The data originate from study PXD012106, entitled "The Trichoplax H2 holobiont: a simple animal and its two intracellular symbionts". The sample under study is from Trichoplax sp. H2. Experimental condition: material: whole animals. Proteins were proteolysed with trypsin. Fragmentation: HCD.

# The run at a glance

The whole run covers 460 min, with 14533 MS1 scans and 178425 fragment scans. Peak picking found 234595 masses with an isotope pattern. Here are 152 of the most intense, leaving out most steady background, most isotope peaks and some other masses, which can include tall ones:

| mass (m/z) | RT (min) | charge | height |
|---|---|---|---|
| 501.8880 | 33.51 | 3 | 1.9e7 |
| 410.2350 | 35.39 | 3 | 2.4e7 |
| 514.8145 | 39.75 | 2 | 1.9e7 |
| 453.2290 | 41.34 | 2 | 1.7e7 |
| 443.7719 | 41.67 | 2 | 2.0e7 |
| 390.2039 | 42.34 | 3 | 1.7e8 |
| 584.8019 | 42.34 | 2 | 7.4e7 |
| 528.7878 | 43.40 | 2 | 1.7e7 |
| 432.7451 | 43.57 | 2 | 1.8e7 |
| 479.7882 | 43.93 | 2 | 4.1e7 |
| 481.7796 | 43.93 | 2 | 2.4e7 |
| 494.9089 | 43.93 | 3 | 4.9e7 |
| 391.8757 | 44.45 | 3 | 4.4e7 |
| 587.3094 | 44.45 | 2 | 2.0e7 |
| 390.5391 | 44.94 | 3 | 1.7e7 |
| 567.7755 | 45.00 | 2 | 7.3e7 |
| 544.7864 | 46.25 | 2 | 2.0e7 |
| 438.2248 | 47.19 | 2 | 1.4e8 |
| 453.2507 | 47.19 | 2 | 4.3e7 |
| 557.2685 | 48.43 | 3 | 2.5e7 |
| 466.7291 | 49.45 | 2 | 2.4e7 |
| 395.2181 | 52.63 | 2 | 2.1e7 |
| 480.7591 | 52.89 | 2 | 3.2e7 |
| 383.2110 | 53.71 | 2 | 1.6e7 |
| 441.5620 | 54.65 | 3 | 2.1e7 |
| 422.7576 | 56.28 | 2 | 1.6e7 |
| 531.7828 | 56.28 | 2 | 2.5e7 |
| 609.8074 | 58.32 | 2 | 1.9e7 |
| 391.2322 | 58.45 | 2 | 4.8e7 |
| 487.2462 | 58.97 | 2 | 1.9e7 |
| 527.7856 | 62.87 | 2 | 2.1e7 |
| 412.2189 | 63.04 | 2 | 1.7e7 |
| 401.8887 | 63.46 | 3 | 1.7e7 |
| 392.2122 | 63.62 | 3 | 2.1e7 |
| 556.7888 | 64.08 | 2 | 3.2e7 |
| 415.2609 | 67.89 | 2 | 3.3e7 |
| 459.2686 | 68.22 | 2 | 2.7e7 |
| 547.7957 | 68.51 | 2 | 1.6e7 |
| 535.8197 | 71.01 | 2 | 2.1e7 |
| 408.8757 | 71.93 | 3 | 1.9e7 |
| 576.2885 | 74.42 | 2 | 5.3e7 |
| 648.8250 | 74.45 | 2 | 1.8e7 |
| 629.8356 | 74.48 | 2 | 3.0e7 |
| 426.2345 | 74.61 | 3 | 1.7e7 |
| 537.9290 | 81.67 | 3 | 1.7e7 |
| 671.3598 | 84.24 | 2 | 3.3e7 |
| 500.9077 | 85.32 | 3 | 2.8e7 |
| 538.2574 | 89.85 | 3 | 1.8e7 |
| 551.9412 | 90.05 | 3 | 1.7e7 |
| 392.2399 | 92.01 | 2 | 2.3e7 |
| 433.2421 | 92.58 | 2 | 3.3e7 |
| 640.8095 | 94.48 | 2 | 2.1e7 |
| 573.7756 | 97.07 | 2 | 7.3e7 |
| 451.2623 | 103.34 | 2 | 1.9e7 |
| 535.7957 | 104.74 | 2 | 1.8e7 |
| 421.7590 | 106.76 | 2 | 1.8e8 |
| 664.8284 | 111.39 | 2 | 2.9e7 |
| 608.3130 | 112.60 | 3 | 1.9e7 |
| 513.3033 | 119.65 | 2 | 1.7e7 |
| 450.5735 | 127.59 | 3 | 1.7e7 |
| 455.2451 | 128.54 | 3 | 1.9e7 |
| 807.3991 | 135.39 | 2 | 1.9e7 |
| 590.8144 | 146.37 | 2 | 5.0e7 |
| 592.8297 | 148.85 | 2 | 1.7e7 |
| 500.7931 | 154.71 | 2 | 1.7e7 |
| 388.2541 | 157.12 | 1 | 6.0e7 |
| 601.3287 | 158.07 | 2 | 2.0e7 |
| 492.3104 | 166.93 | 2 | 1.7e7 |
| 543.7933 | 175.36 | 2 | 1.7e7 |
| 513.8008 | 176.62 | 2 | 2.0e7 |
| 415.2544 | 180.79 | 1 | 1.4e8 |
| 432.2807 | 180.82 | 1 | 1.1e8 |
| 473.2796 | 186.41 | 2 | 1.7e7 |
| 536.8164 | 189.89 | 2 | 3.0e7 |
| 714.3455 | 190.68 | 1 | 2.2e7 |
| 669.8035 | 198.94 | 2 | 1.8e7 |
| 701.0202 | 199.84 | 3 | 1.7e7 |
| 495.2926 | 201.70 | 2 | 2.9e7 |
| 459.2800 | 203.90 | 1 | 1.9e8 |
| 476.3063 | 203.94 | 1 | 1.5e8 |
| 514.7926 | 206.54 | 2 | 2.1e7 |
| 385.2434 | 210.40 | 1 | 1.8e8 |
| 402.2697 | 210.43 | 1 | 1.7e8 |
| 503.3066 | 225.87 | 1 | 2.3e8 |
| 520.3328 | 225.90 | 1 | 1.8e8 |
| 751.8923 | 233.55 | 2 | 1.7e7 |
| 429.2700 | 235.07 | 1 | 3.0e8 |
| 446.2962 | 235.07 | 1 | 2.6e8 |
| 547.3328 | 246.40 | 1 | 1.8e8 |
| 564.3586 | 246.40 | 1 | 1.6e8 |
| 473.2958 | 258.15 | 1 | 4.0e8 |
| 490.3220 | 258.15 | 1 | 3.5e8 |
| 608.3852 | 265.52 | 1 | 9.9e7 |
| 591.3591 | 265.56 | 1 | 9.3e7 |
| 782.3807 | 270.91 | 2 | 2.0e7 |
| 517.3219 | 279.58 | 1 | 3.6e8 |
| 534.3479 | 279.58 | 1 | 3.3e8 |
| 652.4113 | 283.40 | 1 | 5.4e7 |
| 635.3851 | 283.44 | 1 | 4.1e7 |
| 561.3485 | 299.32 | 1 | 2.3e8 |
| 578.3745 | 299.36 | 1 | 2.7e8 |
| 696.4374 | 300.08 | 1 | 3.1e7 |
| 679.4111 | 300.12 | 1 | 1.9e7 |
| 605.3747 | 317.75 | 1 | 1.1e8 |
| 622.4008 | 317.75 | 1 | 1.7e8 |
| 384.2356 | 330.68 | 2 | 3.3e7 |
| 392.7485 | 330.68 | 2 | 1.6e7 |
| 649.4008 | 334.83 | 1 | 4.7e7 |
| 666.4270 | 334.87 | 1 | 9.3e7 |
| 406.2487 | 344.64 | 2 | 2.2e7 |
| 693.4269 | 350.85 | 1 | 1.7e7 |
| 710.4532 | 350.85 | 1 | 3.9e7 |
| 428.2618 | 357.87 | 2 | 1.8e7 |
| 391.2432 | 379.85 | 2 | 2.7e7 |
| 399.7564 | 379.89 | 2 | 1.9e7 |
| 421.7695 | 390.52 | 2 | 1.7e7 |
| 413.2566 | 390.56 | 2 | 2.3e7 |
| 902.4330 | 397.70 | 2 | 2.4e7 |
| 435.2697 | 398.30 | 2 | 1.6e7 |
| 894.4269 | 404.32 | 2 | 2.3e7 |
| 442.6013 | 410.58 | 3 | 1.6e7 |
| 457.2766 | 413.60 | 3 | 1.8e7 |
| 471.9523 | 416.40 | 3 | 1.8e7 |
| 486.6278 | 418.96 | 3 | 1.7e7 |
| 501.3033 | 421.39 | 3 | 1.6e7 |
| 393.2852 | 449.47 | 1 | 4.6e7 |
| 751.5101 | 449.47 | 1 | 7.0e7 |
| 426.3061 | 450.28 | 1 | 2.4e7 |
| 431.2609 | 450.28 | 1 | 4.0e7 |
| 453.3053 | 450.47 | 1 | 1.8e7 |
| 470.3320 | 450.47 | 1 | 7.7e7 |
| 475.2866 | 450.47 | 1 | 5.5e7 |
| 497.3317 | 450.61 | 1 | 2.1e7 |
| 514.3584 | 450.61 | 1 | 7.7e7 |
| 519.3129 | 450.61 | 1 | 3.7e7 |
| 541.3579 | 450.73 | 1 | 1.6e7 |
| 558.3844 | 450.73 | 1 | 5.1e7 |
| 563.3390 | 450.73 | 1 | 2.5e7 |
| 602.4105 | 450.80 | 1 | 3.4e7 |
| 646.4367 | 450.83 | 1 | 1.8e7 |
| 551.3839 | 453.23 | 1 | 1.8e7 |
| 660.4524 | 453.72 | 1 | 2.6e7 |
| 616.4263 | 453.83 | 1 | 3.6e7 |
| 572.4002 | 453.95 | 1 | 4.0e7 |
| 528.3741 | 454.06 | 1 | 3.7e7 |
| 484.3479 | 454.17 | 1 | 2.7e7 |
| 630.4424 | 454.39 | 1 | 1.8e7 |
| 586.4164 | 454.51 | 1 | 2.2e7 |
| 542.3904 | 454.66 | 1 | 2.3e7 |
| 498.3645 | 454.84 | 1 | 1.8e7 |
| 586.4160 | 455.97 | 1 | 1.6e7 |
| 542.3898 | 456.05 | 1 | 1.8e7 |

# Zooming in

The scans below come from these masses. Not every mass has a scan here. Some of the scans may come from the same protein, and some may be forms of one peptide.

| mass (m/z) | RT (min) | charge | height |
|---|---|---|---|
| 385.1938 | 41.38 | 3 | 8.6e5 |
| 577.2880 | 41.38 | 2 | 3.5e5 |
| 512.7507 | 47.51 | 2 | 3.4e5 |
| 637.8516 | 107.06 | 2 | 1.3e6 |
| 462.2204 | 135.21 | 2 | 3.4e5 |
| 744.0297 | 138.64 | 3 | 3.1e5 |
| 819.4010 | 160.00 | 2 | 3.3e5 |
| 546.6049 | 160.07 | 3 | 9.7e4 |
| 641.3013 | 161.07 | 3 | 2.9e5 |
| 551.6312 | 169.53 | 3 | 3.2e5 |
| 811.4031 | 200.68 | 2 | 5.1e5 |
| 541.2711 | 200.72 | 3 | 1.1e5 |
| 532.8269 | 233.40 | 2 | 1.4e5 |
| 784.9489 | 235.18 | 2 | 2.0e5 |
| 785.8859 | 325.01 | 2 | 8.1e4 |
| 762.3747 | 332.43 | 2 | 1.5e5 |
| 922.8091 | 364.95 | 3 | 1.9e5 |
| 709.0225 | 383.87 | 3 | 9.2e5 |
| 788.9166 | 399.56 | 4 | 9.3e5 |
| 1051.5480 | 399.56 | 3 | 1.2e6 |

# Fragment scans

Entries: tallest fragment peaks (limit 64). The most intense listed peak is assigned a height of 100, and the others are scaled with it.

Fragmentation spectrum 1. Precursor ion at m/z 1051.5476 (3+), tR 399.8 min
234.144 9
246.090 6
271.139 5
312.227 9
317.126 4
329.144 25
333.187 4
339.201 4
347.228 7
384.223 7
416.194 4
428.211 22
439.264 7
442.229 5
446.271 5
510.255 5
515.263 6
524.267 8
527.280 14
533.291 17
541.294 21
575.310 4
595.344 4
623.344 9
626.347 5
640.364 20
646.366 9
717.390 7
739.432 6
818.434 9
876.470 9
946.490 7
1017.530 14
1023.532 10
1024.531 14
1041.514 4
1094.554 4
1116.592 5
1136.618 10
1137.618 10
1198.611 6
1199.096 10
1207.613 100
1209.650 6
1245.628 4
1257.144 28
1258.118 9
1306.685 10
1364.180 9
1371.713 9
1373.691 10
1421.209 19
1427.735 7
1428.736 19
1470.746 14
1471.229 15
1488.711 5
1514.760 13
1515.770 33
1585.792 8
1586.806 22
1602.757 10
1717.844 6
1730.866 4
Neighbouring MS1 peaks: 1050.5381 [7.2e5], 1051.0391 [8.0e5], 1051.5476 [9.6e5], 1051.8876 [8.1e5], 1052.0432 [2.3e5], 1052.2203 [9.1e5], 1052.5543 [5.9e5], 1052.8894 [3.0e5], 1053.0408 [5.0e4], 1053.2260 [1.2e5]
First choice: VIVNDVVPESVSALKNDGAEVAQTAAELASR (prob. 0.99)
Source protein: 3-hydroxyisobutyrate dehydrogenase, mitochondrial (TRIADDRAFT_50898, B3S8J7, Trichoplax adhaerens)
Matched peaks: 312.227 (b(3)); 329.144 (VND internal); 333.187 (y(3)); 428.211 (VNDV internal); 442.229 (IVND internal); 446.271 (y(4)); 524.267 (b(5)-NH3); 541.294 (b(5)); 575.310 (y(5)); 623.344 (b(6)-NH3); 640.364 (b(6)); 717.390 (y(7)); 739.432 (b(7)); 818.434 (y(8)); 946.490 (y(9)); 1017.530 (y(10)); 1094.554 (y(22)^2+); 1116.592 (y(11)); 1198.611 (y(24)-H2O^2+); 1199.096 (y(24)-NH3^2+); 1207.613 (y(24)^2+); 1245.628 (y(12)); 1257.144 (y(25)^2+); 1306.685 (y(26)^2+); 1364.180 (y(27)^2+); 1373.691 (y(14)); 1421.209 (y(28)^2+); 1470.746 (y(29)^2+); 1488.711 (y(15)); 1602.757 (y(16)); 1730.866 (y(17))
Likely interfering peptide: LGVNMASGYALFTEIGEISK (2+), giving 234.144 (y(2)); 347.228 (y(3)); 384.223 (b(4)); 515.263 (b(5)); 533.291 (y(5)); 1023.532 (y(9)); 1136.618 (y(10)); 1427.735 (y(13)); 1514.760 (y(14))

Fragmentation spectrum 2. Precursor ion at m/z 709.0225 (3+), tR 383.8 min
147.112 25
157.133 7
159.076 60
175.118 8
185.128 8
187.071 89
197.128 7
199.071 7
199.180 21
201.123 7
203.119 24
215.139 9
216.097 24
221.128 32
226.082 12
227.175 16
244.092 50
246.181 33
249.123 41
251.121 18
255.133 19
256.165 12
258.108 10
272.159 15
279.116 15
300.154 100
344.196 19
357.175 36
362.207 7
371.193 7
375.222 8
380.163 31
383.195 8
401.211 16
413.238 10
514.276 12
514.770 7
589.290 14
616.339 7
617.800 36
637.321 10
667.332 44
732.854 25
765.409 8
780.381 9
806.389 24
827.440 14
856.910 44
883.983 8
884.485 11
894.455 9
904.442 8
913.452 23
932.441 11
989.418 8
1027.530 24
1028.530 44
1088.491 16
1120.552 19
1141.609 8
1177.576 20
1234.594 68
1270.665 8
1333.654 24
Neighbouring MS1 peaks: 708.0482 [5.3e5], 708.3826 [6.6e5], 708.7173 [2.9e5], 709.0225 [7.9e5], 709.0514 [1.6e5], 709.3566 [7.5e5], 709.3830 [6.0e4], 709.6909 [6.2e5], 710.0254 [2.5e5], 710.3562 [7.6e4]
First choice: DALLTFMVGGPEEKFDEVK (prob. 0.99)
Source protein: 3-hydroxyisobutyrate dehydrogenase, mitochondrial (TRIADDRAFT_50898, B3S8J7, Trichoplax adhaerens)
Matched peaks: 147.112 (y(1)); 157.133 (AL-CO internal); 159.076 (a(2)); 185.128 (AL internal); 187.071 (b(2)); 197.128 (LT-H2O internal); 199.180 (LL-CO internal); 215.139 (LT internal); 221.128 (TF-CO internal); 227.175 (LL internal); 246.181 (y(2)); 249.123 (TF internal); 251.121 (FM-CO internal); 272.159 (a(3)); 279.116 (FM internal); 300.154 (b(3)); 344.196 (LTF-H2O internal); 362.207 (LTF internal); 375.222 (y(3)); 380.163 (TFM internal); 413.238 (b(4)); 589.290 (y(10)^2+); 617.800 (y(11)^2+); 637.321 (y(5)); 667.332 (y(12)^2+); 732.854 (y(13)^2+); 765.409 (y(6)); 806.389 (y(14)^2+); 856.910 (y(15)^2+); 894.455 (y(7)); 904.442 (y(16)-H2O^2+); 913.452 (y(16)^2+); 1120.552 (y(9)); 1177.576 (y(10)); 1234.594 (y(11)); 1333.654 (y(12))
Likely interfering peptide: NELIAAIQELPQWSKPER (3+), giving 175.118 (y(1)); 244.092 (b(2)); 357.175 (b(3)); 401.211 (y(3)); 616.339 (y(5)); 1027.530 (y(8))

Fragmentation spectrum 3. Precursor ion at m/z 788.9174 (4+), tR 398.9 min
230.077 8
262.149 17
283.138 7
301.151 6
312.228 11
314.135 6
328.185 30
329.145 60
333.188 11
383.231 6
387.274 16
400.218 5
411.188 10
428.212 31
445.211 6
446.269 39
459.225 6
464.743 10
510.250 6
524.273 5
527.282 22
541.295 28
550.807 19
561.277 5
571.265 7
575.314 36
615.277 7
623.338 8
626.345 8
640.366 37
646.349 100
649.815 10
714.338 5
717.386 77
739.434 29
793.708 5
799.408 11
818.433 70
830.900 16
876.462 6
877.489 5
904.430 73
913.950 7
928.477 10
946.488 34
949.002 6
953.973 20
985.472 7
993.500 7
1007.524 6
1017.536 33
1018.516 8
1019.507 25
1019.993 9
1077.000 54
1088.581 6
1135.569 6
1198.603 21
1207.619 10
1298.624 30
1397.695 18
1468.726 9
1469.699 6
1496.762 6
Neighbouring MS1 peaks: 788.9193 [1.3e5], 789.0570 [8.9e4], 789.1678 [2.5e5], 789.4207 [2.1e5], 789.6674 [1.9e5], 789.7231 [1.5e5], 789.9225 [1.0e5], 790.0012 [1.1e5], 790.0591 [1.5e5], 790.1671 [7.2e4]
Same neutral mass as scan 1, in a different charge state. Shared peaks include scan 1's y(3), y(4), y(5), y(7), y(8), y(9), y(10) and y(24)^2+.
First choice: VIVNDVVPESVSALKNDGAEVAQTAAELASR (prob. 0.90)
Source protein: 3-hydroxyisobutyrate dehydrogenase, mitochondrial (TRIADDRAFT_50898, B3S8J7, Trichoplax adhaerens)
Matched peaks: 230.077 (ND internal); 262.149 (y(2)); 283.138 (AQT-H2O internal); 301.151 (AQT internal); 312.228 (b(3)); 314.135 (PES internal); 329.145 (VND internal); 333.188 (y(3)); 400.218 (VAQT internal); 428.212 (VNDV internal); 446.269 (y(4)); 464.743 (y(9)-H2O^2+); 524.273 (b(5)-NH3); 541.295 (b(5)); 575.314 (y(5)); 623.338 (b(6)-NH3); 640.366 (b(6)); 646.349 (y(6)); 717.386 (y(7)); 739.434 (b(7)); 818.433 (y(8)); 913.950 (y(18)-NH3^2+); 928.477 (y(9)-H2O); 946.488 (y(9)); 949.002 (y(19)-H2O^2+); 1017.536 (y(10)); 1018.516 (y(30)^3+); 1198.603 (y(24)-H2O^2+); 1207.619 (y(24)^2+)

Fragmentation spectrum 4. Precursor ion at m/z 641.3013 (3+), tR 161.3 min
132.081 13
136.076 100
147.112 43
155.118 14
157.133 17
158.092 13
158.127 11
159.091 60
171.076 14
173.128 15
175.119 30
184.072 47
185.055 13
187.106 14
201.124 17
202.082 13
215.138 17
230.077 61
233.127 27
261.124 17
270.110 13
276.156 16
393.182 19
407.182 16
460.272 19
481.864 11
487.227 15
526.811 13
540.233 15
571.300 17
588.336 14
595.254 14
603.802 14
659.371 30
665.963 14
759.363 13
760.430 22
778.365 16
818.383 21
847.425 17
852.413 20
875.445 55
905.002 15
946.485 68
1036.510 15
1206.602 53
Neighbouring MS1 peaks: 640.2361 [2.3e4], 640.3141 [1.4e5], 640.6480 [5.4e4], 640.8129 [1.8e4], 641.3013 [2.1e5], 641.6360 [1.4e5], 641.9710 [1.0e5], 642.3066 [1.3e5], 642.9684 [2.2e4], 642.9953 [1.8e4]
First choice: NDDGKWPYADTAQAIEK (prob. 0.99)
Source protein: DJ-1/PfpI domain-containing protein (TRIADDRAFT_28263, B3S2W2, Trichoplax adhaerens)
Matched peaks: 136.076 (imm(Y)); 147.112 (y(1)); 159.091 (imm(W)); 202.082 (a(2)); 230.077 (b(2)); 233.127 (PY-CO internal); 261.124 (PY internal); 276.156 (y(2)); 407.182 (b(7)^2+); 460.272 (y(4)); 487.227 (DGKW internal); 571.300 (y(5)-NH3); 588.336 (y(5)); 603.802 (y(11)^2+); 659.371 (y(6)); 760.430 (y(7)); 875.445 (y(8)); 946.485 (y(9)); 1206.602 (y(11))

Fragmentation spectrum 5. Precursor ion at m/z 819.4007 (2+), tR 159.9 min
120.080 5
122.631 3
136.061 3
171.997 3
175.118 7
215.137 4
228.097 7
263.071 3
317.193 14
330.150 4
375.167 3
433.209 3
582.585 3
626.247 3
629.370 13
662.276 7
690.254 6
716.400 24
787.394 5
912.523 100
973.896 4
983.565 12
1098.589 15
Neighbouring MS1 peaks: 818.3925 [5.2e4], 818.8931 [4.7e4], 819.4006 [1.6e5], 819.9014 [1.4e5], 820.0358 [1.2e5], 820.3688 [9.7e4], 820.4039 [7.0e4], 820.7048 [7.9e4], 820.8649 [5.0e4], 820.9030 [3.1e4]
First choice: GSTFM[Oxidation]DAPVSGGVVAAR (prob. 0.90)
Source protein: 3-hydroxyisobutyrate dehydrogenase, mitochondrial (TRIADDRAFT_50898, B3S8J7, Trichoplax adhaerens)
Matched peaks: 120.080 (imm(F)); 175.118 (y(1)); 228.097 (b(3)-H2O); 263.071 (M[Oxidation]D internal); 317.193 (y(3)); 375.167 (b(4)-H2O); 629.370 (y(7)); 662.276 (b(7)-CH4SO); 716.400 (y(8)); 912.523 (y(10)); 983.565 (y(11)); 1098.589 (y(12))

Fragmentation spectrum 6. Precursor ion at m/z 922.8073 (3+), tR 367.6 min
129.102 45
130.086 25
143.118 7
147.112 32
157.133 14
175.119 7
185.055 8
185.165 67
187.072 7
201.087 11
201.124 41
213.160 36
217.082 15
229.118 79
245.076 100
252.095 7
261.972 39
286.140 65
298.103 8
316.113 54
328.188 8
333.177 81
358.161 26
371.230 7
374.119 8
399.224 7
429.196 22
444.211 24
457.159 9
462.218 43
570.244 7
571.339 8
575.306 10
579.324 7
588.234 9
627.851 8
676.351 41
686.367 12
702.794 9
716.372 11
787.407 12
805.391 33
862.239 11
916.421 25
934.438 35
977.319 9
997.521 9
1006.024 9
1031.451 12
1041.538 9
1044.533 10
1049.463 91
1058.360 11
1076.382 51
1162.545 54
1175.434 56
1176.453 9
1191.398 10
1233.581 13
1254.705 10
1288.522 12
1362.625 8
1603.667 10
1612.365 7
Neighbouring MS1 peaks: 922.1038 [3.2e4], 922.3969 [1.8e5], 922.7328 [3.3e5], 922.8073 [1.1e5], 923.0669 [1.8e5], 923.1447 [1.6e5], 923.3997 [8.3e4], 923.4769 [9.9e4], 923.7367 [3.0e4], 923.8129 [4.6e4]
First choice: DLGLAQSAANATNSPTPLGSLAHQLYR (prob. 0.90)
Source protein: 3-hydroxyisobutyrate dehydrogenase, mitochondrial (TRIADDRAFT_50898, B3S8J7, Trichoplax adhaerens)
Matched peaks: 175.119 (y(1)); 201.124 (a(2)); 229.118 (b(2)); 286.140 (b(3)); 371.230 (a(4)); 399.224 (b(4)); 579.324 (y(4)); 627.851 (y(11)^2+); 997.521 (y(19)-NH3^2+); 1006.024 (y(19)^2+); 1041.538 (y(20)^2+); 1254.705 (y(11))

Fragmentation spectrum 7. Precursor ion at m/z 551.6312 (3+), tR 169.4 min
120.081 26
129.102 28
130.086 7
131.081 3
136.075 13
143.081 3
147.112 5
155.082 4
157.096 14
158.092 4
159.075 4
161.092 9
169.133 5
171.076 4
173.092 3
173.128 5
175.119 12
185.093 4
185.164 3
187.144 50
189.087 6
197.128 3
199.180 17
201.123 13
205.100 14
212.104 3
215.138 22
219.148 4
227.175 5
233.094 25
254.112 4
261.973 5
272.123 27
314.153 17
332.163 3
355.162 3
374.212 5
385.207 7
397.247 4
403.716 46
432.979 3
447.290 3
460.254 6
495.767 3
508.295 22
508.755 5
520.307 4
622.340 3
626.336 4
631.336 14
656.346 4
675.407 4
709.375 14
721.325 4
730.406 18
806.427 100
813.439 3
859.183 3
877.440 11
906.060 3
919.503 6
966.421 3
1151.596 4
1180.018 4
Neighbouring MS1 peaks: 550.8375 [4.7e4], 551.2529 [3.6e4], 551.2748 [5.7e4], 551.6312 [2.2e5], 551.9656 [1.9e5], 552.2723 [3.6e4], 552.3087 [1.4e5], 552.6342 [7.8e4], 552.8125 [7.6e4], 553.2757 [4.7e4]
First choice: TSTIVTMLPSNPHVR (prob. 0.99)
Source protein: 3-hydroxyisobutyrate dehydrogenase, mitochondrial (TRIADDRAFT_50898, B3S8J7, Trichoplax adhaerens)
Matched peaks: 158.092 (y(1)-NH3); 161.092 (a(2)); 171.076 (b(2)-H2O); 175.119 (y(1)); 189.087 (b(2)); 272.123 (b(3)-H2O); 314.153 (VTM-H2O internal); 332.163 (VTM internal); 385.207 (b(4)-H2O); 403.716 (y(7)^2+); 460.254 (y(8)^2+); 508.295 (y(4)); 622.340 (y(5)); 709.375 (y(6)); 806.427 (y(7)); 919.503 (y(8)); 1151.596 (y(10))

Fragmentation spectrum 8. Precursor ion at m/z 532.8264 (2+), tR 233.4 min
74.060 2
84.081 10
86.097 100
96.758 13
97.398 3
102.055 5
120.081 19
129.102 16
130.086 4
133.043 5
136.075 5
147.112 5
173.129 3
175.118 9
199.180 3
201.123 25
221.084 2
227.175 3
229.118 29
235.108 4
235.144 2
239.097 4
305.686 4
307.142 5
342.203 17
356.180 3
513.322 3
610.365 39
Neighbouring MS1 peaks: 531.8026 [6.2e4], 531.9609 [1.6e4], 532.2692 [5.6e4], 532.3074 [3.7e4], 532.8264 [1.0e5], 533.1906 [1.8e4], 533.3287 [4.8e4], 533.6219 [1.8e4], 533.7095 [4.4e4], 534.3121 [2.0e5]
First choice: DILIPPIQR (prob. 0.99)
Source protein: RRM domain-containing protein (TRIADDRAFT_25080, B3RWX1, Trichoplax adhaerens)
Matched peaks: 86.097 (imm(L/I)); 175.118 (y(1)); 199.180 (IL-CO internal); 201.123 (a(2)); 227.175 (IL internal); 229.118 (b(2)); 305.686 (y(5)^2+); 342.203 (b(3)); 610.365 (y(5))

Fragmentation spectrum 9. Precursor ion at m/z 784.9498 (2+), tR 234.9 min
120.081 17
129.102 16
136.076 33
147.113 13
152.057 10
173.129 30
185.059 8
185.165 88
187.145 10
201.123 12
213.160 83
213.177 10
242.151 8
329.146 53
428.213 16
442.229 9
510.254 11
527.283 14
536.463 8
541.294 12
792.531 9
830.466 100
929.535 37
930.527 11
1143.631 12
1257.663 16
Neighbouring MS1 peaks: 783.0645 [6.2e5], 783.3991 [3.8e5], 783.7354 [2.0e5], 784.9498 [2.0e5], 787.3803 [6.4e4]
First choice: VIVNDVVPESVSALK (prob. 0.99)
Source protein: 3-hydroxyisobutyrate dehydrogenase, mitochondrial (TRIADDRAFT_50898, B3S8J7, Trichoplax adhaerens)
Matched peaks: 129.102 (y(1)-H2O); 147.113 (y(1)); 185.165 (a(2)); 213.160 (b(2)); 329.146 (VND internal); 428.213 (VNDV internal); 442.229 (IVND internal); 541.294 (b(5)); 830.466 (y(8)); 929.535 (y(9)); 1143.631 (y(11)); 1257.663 (y(12))

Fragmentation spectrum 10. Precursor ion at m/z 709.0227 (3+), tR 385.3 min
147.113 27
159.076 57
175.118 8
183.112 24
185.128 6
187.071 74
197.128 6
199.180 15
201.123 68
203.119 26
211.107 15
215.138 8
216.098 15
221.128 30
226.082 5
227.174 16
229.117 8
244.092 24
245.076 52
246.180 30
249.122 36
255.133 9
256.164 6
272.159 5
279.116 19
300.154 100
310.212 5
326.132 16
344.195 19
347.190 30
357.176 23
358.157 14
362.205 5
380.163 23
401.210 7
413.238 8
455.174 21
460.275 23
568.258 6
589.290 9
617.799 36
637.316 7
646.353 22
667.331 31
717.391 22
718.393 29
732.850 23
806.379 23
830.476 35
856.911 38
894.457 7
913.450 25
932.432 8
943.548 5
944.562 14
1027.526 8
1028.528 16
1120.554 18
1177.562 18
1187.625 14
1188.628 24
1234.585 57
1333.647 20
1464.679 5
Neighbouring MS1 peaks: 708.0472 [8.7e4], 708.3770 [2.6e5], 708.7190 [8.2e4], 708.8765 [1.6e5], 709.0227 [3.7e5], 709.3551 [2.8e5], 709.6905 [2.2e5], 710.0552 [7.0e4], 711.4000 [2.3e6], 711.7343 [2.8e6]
The same precursor as scan 2, but 2 min later. The peaks in common include that scan's y(11), y(11)^2+, y(12), y(12)^2+, y(13)^2+, y(14)^2+, y(15)^2+ and y(16)^2+.
First choice: DALLTFMVGGPEEKFDEVK (prob. 0.99)
Source protein: 3-hydroxyisobutyrate dehydrogenase, mitochondrial (TRIADDRAFT_50898, B3S8J7, Trichoplax adhaerens)
Matched peaks: 147.113 (y(1)); 159.076 (a(2)); 185.128 (AL internal); 187.071 (b(2)); 197.128 (LT-H2O internal); 199.180 (LL-CO internal); 201.123 (EV-CO internal); 211.107 (EV-H2O internal); 215.138 (LT internal); 221.128 (TF-CO internal); 227.174 (LL internal); 229.117 (EV internal); 245.076 (DE internal); 246.180 (y(2)); 249.122 (TF internal); 272.159 (a(3)); 279.116 (FM internal); 300.154 (b(3)); 344.195 (LTF-H2O internal); 362.205 (LTF internal); 380.163 (TFM internal); 413.238 (b(4)); 589.290 (y(10)^2+); 617.799 (y(11)^2+); 637.316 (y(5)); 667.331 (y(12)^2+); 732.850 (y(13)^2+); 806.379 (y(14)^2+); 856.911 (y(15)^2+); 894.457 (y(7)); 913.450 (y(16)^2+); 1120.554 (y(9)); 1177.562 (y(10)); 1234.585 (y(11)); 1333.647 (y(12)); 1464.679 (y(13))

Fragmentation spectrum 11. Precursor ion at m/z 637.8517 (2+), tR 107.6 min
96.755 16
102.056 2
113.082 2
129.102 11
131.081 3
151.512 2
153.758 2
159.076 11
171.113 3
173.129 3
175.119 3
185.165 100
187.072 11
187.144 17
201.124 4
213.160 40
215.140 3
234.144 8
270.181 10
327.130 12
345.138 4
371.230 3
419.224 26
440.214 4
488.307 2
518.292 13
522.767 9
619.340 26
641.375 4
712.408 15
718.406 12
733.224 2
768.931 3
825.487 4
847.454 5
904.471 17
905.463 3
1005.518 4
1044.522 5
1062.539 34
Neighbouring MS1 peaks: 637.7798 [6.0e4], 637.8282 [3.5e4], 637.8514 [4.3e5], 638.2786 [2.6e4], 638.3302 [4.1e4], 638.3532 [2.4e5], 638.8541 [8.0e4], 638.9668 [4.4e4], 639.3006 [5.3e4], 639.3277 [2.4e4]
First choice: VLGTGEVTVGQSK (prob. 0.99)
Source protein: DJ-1/PfpI domain-containing protein (TRIADDRAFT_28263, B3S2W2, Trichoplax adhaerens)
Matched peaks: 102.056 (imm(E)); 129.102 (y(1)-H2O); 131.081 (GT-CO internal); 159.076 (GT internal); 171.113 (LG internal); 173.129 (VT-CO internal); 185.165 (a(2)); 187.072 (GE internal); 201.124 (VT internal); 213.160 (b(2)); 234.144 (y(2)); 270.181 (b(3)); 345.138 (GTGE internal); 371.230 (b(4)); 419.224 (y(4)); 518.292 (y(5)); 522.767 (y(11)-H2O^2+); 619.340 (y(6)); 718.406 (y(7)); 847.454 (y(8)); 904.471 (y(9)); 1005.518 (y(10)); 1044.522 (y(11)-H2O); 1062.539 (y(11))

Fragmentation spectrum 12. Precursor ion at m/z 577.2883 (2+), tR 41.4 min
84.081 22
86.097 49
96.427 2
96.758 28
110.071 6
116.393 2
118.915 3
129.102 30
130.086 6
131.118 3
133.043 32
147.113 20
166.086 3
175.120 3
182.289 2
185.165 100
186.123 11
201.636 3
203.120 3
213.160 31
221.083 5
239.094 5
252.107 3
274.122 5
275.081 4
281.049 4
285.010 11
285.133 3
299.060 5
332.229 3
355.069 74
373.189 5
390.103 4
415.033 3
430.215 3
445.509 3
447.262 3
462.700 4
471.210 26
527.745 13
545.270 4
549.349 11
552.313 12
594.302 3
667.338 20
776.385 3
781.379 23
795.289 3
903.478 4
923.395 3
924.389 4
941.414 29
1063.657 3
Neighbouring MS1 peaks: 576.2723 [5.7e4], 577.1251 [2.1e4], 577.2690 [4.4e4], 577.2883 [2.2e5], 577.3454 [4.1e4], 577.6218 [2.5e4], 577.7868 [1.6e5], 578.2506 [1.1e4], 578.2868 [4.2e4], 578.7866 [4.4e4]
First choice: VLC[Carbamidomethyl]NN[Deamidated]GYGKK (prob. 0.99)
Source protein: 3-hydroxyisobutyrate dehydrogenase, mitochondrial (TRIADDRAFT_50898, B3S8J7, Trichoplax adhaerens)
Matched peaks: 84.081 (imm(K-NH3)); 86.097 (imm(L/I)); 129.102 (y(1)-H2O); 130.086 (y(1)-NH3); 133.043 (imm(C(cam))); 147.113 (y(1)); 185.165 (a(2)); 186.123 (GK internal); 213.160 (b(2)); 274.122 (LC[Carbamidomethyl] internal); 275.081 (C[Carbamidomethyl]N internal); 332.229 (y(3)); 373.189 (b(3)); 390.103 (C[Carbamidomethyl]NN[Deamidated] internal); 462.700 (y(8)-NH3^2+); 471.210 (y(8)^2+); 527.745 (y(9)^2+); 552.313 (y(5)); 667.338 (y(6)); 781.379 (y(7)); 924.389 (y(8)-NH3); 941.414 (y(8))

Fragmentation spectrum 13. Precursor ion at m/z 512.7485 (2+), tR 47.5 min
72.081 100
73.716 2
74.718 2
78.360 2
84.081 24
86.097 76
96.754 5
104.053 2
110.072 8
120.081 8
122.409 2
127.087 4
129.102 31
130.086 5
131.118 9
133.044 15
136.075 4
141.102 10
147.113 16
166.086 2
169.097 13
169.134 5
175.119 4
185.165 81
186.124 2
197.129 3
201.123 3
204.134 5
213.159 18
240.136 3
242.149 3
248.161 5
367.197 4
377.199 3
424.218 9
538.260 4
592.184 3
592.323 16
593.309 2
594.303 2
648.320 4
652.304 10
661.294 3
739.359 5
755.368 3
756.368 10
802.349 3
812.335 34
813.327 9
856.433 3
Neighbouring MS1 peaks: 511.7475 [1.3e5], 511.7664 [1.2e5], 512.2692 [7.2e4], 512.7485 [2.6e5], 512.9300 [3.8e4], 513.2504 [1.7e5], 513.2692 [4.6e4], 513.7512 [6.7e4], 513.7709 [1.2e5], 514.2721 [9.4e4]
Compared with scan 12, the neutral mass is about 129.08 Da lighter. The peaks in common include that scan's b(2) and y(1). Moved by the same mass: that scan's y(6) to 538.260 (y(5) here), y(7) to 652.304 (y(6) here), y(8) to 812.335 (y(7) here).
First choice: VLC[Carbamidomethyl]NNGYGK (prob. 0.99)
Source protein: 3-hydroxyisobutyrate dehydrogenase, mitochondrial (TRIADDRAFT_50898, B3S8J7, Trichoplax adhaerens)
Matched peaks: 72.081 (imm(V)); 84.081 (imm(K-NH3)); 86.097 (imm(L/I)); 129.102 (y(1)-H2O); 130.086 (y(1)-NH3); 133.044 (imm(C(cam))); 136.075 (imm(Y)); 147.113 (y(1)); 185.165 (a(2)); 186.124 (y(2)-H2O); 204.134 (y(2)); 213.159 (b(2)); 367.197 (y(3)); 424.218 (y(4)); 538.260 (y(5)); 652.304 (y(6)); 812.335 (y(7))

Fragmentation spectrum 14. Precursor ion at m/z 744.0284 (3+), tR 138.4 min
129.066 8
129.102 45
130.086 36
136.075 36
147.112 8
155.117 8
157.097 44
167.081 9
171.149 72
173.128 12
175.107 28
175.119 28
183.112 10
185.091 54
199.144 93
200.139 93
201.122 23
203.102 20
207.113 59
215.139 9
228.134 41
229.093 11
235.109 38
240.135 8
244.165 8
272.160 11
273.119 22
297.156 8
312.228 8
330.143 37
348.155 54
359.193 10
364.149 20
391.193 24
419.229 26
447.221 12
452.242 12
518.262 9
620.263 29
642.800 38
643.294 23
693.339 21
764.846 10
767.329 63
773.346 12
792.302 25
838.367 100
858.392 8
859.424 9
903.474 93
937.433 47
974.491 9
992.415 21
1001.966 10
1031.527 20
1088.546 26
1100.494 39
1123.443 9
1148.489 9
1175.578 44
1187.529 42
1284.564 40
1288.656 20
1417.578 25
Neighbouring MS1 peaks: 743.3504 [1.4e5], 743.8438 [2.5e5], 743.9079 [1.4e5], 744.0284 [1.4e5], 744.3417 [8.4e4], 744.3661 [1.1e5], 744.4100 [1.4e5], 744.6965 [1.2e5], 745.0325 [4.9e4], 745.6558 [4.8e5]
First choice: NLSTVAVKGPDC[Carbamidomethyl]EVNDEVQR (prob. 0.90)
Source protein: DJ-1/PfpI domain-containing protein (TRIADDRAFT_28263, B3S2W2, Trichoplax adhaerens)
Matched peaks: 175.119 (y(1)); 200.139 (a(2)); 228.134 (b(2)); 297.156 (b(3)-H2O); 764.846 (y(13)-NH3^2+); 773.346 (y(13)^2+); 858.392 (y(15)^2+); 859.424 (y(7)); 1001.966 (y(18)^2+); 1148.489 (y(9)); 1417.578 (y(12))
Likely interfering peptide: VVLSGGAPLSTETQK (2+), giving 147.112 (y(1)); 199.144 (b(2)); 693.339 (y(6)); 903.474 (y(8)); 1031.527 (y(10)); 1088.546 (y(11)); 1175.578 (y(12)); 1288.656 (y(13))

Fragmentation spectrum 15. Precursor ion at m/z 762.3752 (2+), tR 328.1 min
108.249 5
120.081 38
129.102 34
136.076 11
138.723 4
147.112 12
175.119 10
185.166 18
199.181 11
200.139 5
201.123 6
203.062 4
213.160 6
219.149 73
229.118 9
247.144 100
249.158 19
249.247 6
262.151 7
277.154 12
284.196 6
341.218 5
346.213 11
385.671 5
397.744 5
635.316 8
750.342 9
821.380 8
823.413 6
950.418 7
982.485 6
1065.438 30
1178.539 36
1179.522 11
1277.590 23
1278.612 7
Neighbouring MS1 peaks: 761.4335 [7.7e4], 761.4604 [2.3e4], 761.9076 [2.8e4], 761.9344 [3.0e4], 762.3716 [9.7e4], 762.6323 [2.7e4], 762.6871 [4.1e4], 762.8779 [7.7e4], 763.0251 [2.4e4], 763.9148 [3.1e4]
First choice: no confident match

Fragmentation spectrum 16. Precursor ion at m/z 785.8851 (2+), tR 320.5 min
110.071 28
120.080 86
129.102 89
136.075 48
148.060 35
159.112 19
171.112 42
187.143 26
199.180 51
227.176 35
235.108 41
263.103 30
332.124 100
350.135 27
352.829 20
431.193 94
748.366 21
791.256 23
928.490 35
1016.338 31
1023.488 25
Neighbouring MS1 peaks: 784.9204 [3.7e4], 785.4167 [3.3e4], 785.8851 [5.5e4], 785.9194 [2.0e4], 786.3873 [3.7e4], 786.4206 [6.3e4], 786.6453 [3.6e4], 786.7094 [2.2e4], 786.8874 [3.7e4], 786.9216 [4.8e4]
First choice: DFSVVFQTLKEEE (prob. 0.90)
Source protein: 3-hydroxyisobutyrate dehydrogenase, mitochondrial (TRIADDRAFT_50898, B3S8J7, Trichoplax adhaerens)
Matched peaks: 120.080 (imm(F)); 148.060 (y(1)); 235.108 (a(2)); 263.103 (b(2)); 332.124 (b(3)-H2O); 350.135 (b(3)); 431.193 (b(4)-H2O); 748.366 (y(6)); 1023.488 (y(8))

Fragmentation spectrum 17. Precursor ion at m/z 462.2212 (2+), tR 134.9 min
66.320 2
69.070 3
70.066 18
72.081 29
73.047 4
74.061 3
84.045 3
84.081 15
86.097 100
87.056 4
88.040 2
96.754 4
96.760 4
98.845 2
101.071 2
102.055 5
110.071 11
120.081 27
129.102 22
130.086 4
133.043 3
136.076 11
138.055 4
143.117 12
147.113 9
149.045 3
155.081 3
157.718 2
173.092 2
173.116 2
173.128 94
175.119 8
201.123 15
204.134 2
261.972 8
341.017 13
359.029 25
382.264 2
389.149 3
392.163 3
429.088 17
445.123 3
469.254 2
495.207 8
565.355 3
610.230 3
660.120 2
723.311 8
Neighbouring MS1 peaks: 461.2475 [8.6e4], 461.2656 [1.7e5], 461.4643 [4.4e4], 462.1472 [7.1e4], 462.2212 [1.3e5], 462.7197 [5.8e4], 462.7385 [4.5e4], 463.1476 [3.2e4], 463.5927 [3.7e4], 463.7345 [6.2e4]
First choice: SILDC[Carbamidomethyl]MGK (prob. 0.99)
Source protein: 3-hydroxyisobutyrate dehydrogenase, mitochondrial (TRIADDRAFT_50898, B3S8J7, Trichoplax adhaerens)
Matched peaks: 84.081 (imm(K-NH3)); 86.097 (imm(L/I)); 88.040 (imm(D)); 129.102 (y(1)-H2O); 130.086 (y(1)-NH3); 133.043 (imm(C(cam))); 147.113 (y(1)); 173.128 (a(2)); 201.123 (b(2)); 204.134 (y(2)); 389.149 (LDC[Carbamidomethyl] internal); 495.207 (y(4)); 610.230 (y(5)); 723.311 (y(6))

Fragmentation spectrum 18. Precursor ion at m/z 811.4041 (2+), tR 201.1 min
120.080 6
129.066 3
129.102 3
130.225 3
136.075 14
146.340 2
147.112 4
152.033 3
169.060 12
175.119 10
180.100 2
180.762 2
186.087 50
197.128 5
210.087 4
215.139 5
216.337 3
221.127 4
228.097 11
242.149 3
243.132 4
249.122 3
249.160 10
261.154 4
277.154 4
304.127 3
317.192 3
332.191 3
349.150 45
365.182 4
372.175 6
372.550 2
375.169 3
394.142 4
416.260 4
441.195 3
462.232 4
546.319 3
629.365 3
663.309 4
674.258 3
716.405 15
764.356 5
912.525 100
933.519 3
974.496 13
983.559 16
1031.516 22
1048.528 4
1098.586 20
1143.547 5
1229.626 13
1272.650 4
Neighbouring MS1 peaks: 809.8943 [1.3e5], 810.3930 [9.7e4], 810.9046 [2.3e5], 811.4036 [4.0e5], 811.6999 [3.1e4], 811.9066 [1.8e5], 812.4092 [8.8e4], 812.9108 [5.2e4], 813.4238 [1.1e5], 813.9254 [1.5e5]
Compared with scan 5, the neutral mass is about 15.99 Da lighter. Shared peaks include scan 5's y(1), y(3), y(7), y(8), y(10), y(11) and y(12).
First choice: GSTFMDAPVSGGVVAAR (prob. 0.99)
Source protein: 3-hydroxyisobutyrate dehydrogenase, mitochondrial (TRIADDRAFT_50898, B3S8J7, Trichoplax adhaerens)
Matched peaks: 120.080 (imm(F)); 175.119 (y(1)); 197.128 (PV internal); 221.127 (TF-CO internal); 228.097 (b(3)-H2O); 242.149 (VAA internal); 249.122 (TF internal); 317.192 (y(3)); 375.169 (b(4)-H2O); 394.142 (FMD internal); 416.260 (y(4)); 629.365 (y(7)); 716.405 (y(8)); 912.525 (y(10)); 983.559 (y(11)); 1098.586 (y(12)); 1229.626 (y(13))

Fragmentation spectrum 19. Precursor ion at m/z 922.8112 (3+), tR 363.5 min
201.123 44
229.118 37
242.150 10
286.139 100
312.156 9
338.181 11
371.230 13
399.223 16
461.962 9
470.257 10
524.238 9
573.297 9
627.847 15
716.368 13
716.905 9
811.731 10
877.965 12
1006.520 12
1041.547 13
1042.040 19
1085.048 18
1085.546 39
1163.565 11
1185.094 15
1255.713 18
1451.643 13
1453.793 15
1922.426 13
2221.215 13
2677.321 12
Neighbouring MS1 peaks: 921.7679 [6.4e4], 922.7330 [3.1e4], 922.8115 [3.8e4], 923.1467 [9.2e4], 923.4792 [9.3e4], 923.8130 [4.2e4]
Same precursor as scan 6, but 4 min earlier. Recurring here: scan 6's b(2), b(3), b(4), y(11)^2+ and y(20)^2+.
First choice: DLGLAQSAANATNSPTPLGSLAHQLYR (prob. 0.90)
Source protein: 3-hydroxyisobutyrate dehydrogenase, mitochondrial (TRIADDRAFT_50898, B3S8J7, Trichoplax adhaerens)
Matched peaks: 201.123 (a(2)); 229.118 (b(2)); 242.150 (QL internal); 286.139 (b(3)); 338.181 (y(2)); 371.230 (a(4)); 399.223 (b(4)); 470.257 (b(5)); 627.847 (y(11)^2+); 877.965 (y(16)^2+); 1041.547 (y(20)^2+); 1042.040 (y(20)^2+ 13C); 1085.048 (y(21)^2+); 1085.546 (b(23)-H2O^2+)

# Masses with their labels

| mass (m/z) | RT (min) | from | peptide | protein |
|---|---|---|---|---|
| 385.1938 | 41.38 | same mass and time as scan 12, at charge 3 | VLC[Carbamidomethyl]NN[Deamidated]GYGKK | 3-hydroxyisobutyrate dehydrogenase, mitochondrial (B3S8J7) |
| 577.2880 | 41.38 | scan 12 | VLC[Carbamidomethyl]NN[Deamidated]GYGKK | 3-hydroxyisobutyrate dehydrogenase, mitochondrial (B3S8J7) |
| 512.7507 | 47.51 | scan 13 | VLC[Carbamidomethyl]NNGYGK | 3-hydroxyisobutyrate dehydrogenase, mitochondrial (B3S8J7) |
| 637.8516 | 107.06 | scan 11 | VLGTGEVTVGQSK | DJ-1/PfpI domain-containing protein (B3S2W2) |
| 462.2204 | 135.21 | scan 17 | SILDC[Carbamidomethyl]MGK | 3-hydroxyisobutyrate dehydrogenase, mitochondrial (B3S8J7) |
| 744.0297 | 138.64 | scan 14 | NLSTVAVKGPDC[Carbamidomethyl]EVNDEVQR | DJ-1/PfpI domain-containing protein (B3S2W2) |
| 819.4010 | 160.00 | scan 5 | GSTFM[Oxidation]DAPVSGGVVAAR | 3-hydroxyisobutyrate dehydrogenase, mitochondrial (B3S8J7) |
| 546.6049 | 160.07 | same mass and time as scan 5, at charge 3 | GSTFM[Oxidation]DAPVSGGVVAAR | 3-hydroxyisobutyrate dehydrogenase, mitochondrial (B3S8J7) |
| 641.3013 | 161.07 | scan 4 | NDDGKWPYADTAQAIEK | DJ-1/PfpI domain-containing protein (B3S2W2) |
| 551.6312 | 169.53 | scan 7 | TSTIVTMLPSNPHVR | 3-hydroxyisobutyrate dehydrogenase, mitochondrial (B3S8J7) |
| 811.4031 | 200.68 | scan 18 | GSTFMDAPVSGGVVAAR | 3-hydroxyisobutyrate dehydrogenase, mitochondrial (B3S8J7) |
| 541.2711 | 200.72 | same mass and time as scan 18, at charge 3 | GSTFMDAPVSGGVVAAR | 3-hydroxyisobutyrate dehydrogenase, mitochondrial (B3S8J7) |
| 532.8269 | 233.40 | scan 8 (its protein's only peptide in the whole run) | DILIPPIQR | RRM domain-containing protein (B3RWX1) (rests on one peptide) |
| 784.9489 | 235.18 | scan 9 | VIVNDVVPESVSALK | 3-hydroxyisobutyrate dehydrogenase, mitochondrial (B3S8J7) |
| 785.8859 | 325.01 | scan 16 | DFSVVFQTLKEEE | 3-hydroxyisobutyrate dehydrogenase, mitochondrial (B3S8J7) |
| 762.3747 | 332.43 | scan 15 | unknown | - |
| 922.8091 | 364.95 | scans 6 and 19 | DLGLAQSAANATNSPTPLGSLAHQLYR | 3-hydroxyisobutyrate dehydrogenase, mitochondrial (B3S8J7) |
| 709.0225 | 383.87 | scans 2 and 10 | DALLTFMVGGPEEKFDEVK | 3-hydroxyisobutyrate dehydrogenase, mitochondrial (B3S8J7) |
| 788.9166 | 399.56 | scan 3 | VIVNDVVPESVSALKNDGAEVAQTAAELASR | 3-hydroxyisobutyrate dehydrogenase, mitochondrial (B3S8J7) |
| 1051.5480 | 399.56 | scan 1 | VIVNDVVPESVSALKNDGAEVAQTAAELASR | 3-hydroxyisobutyrate dehydrogenase, mitochondrial (B3S8J7) |

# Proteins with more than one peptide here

- Scans 1, 2, 3, 5, 6, 7, 9, 10, 12, 13, 16, 17, 18 and 19: 10 peptides of 3-hydroxyisobutyrate dehydrogenase, mitochondrial (TRIADDRAFT_50898, B3S8J7, Trichoplax adhaerens). These scans cover residues 16-61, 102-145 and 236-285 of its 285 residues.
- Scans 4, 11 and 14: 3 peptides of DJ-1/PfpI domain-containing protein (TRIADDRAFT_28263, B3S2W2, Trichoplax adhaerens). These scans cover residues 95-114 and 139-168 of its 227 residues.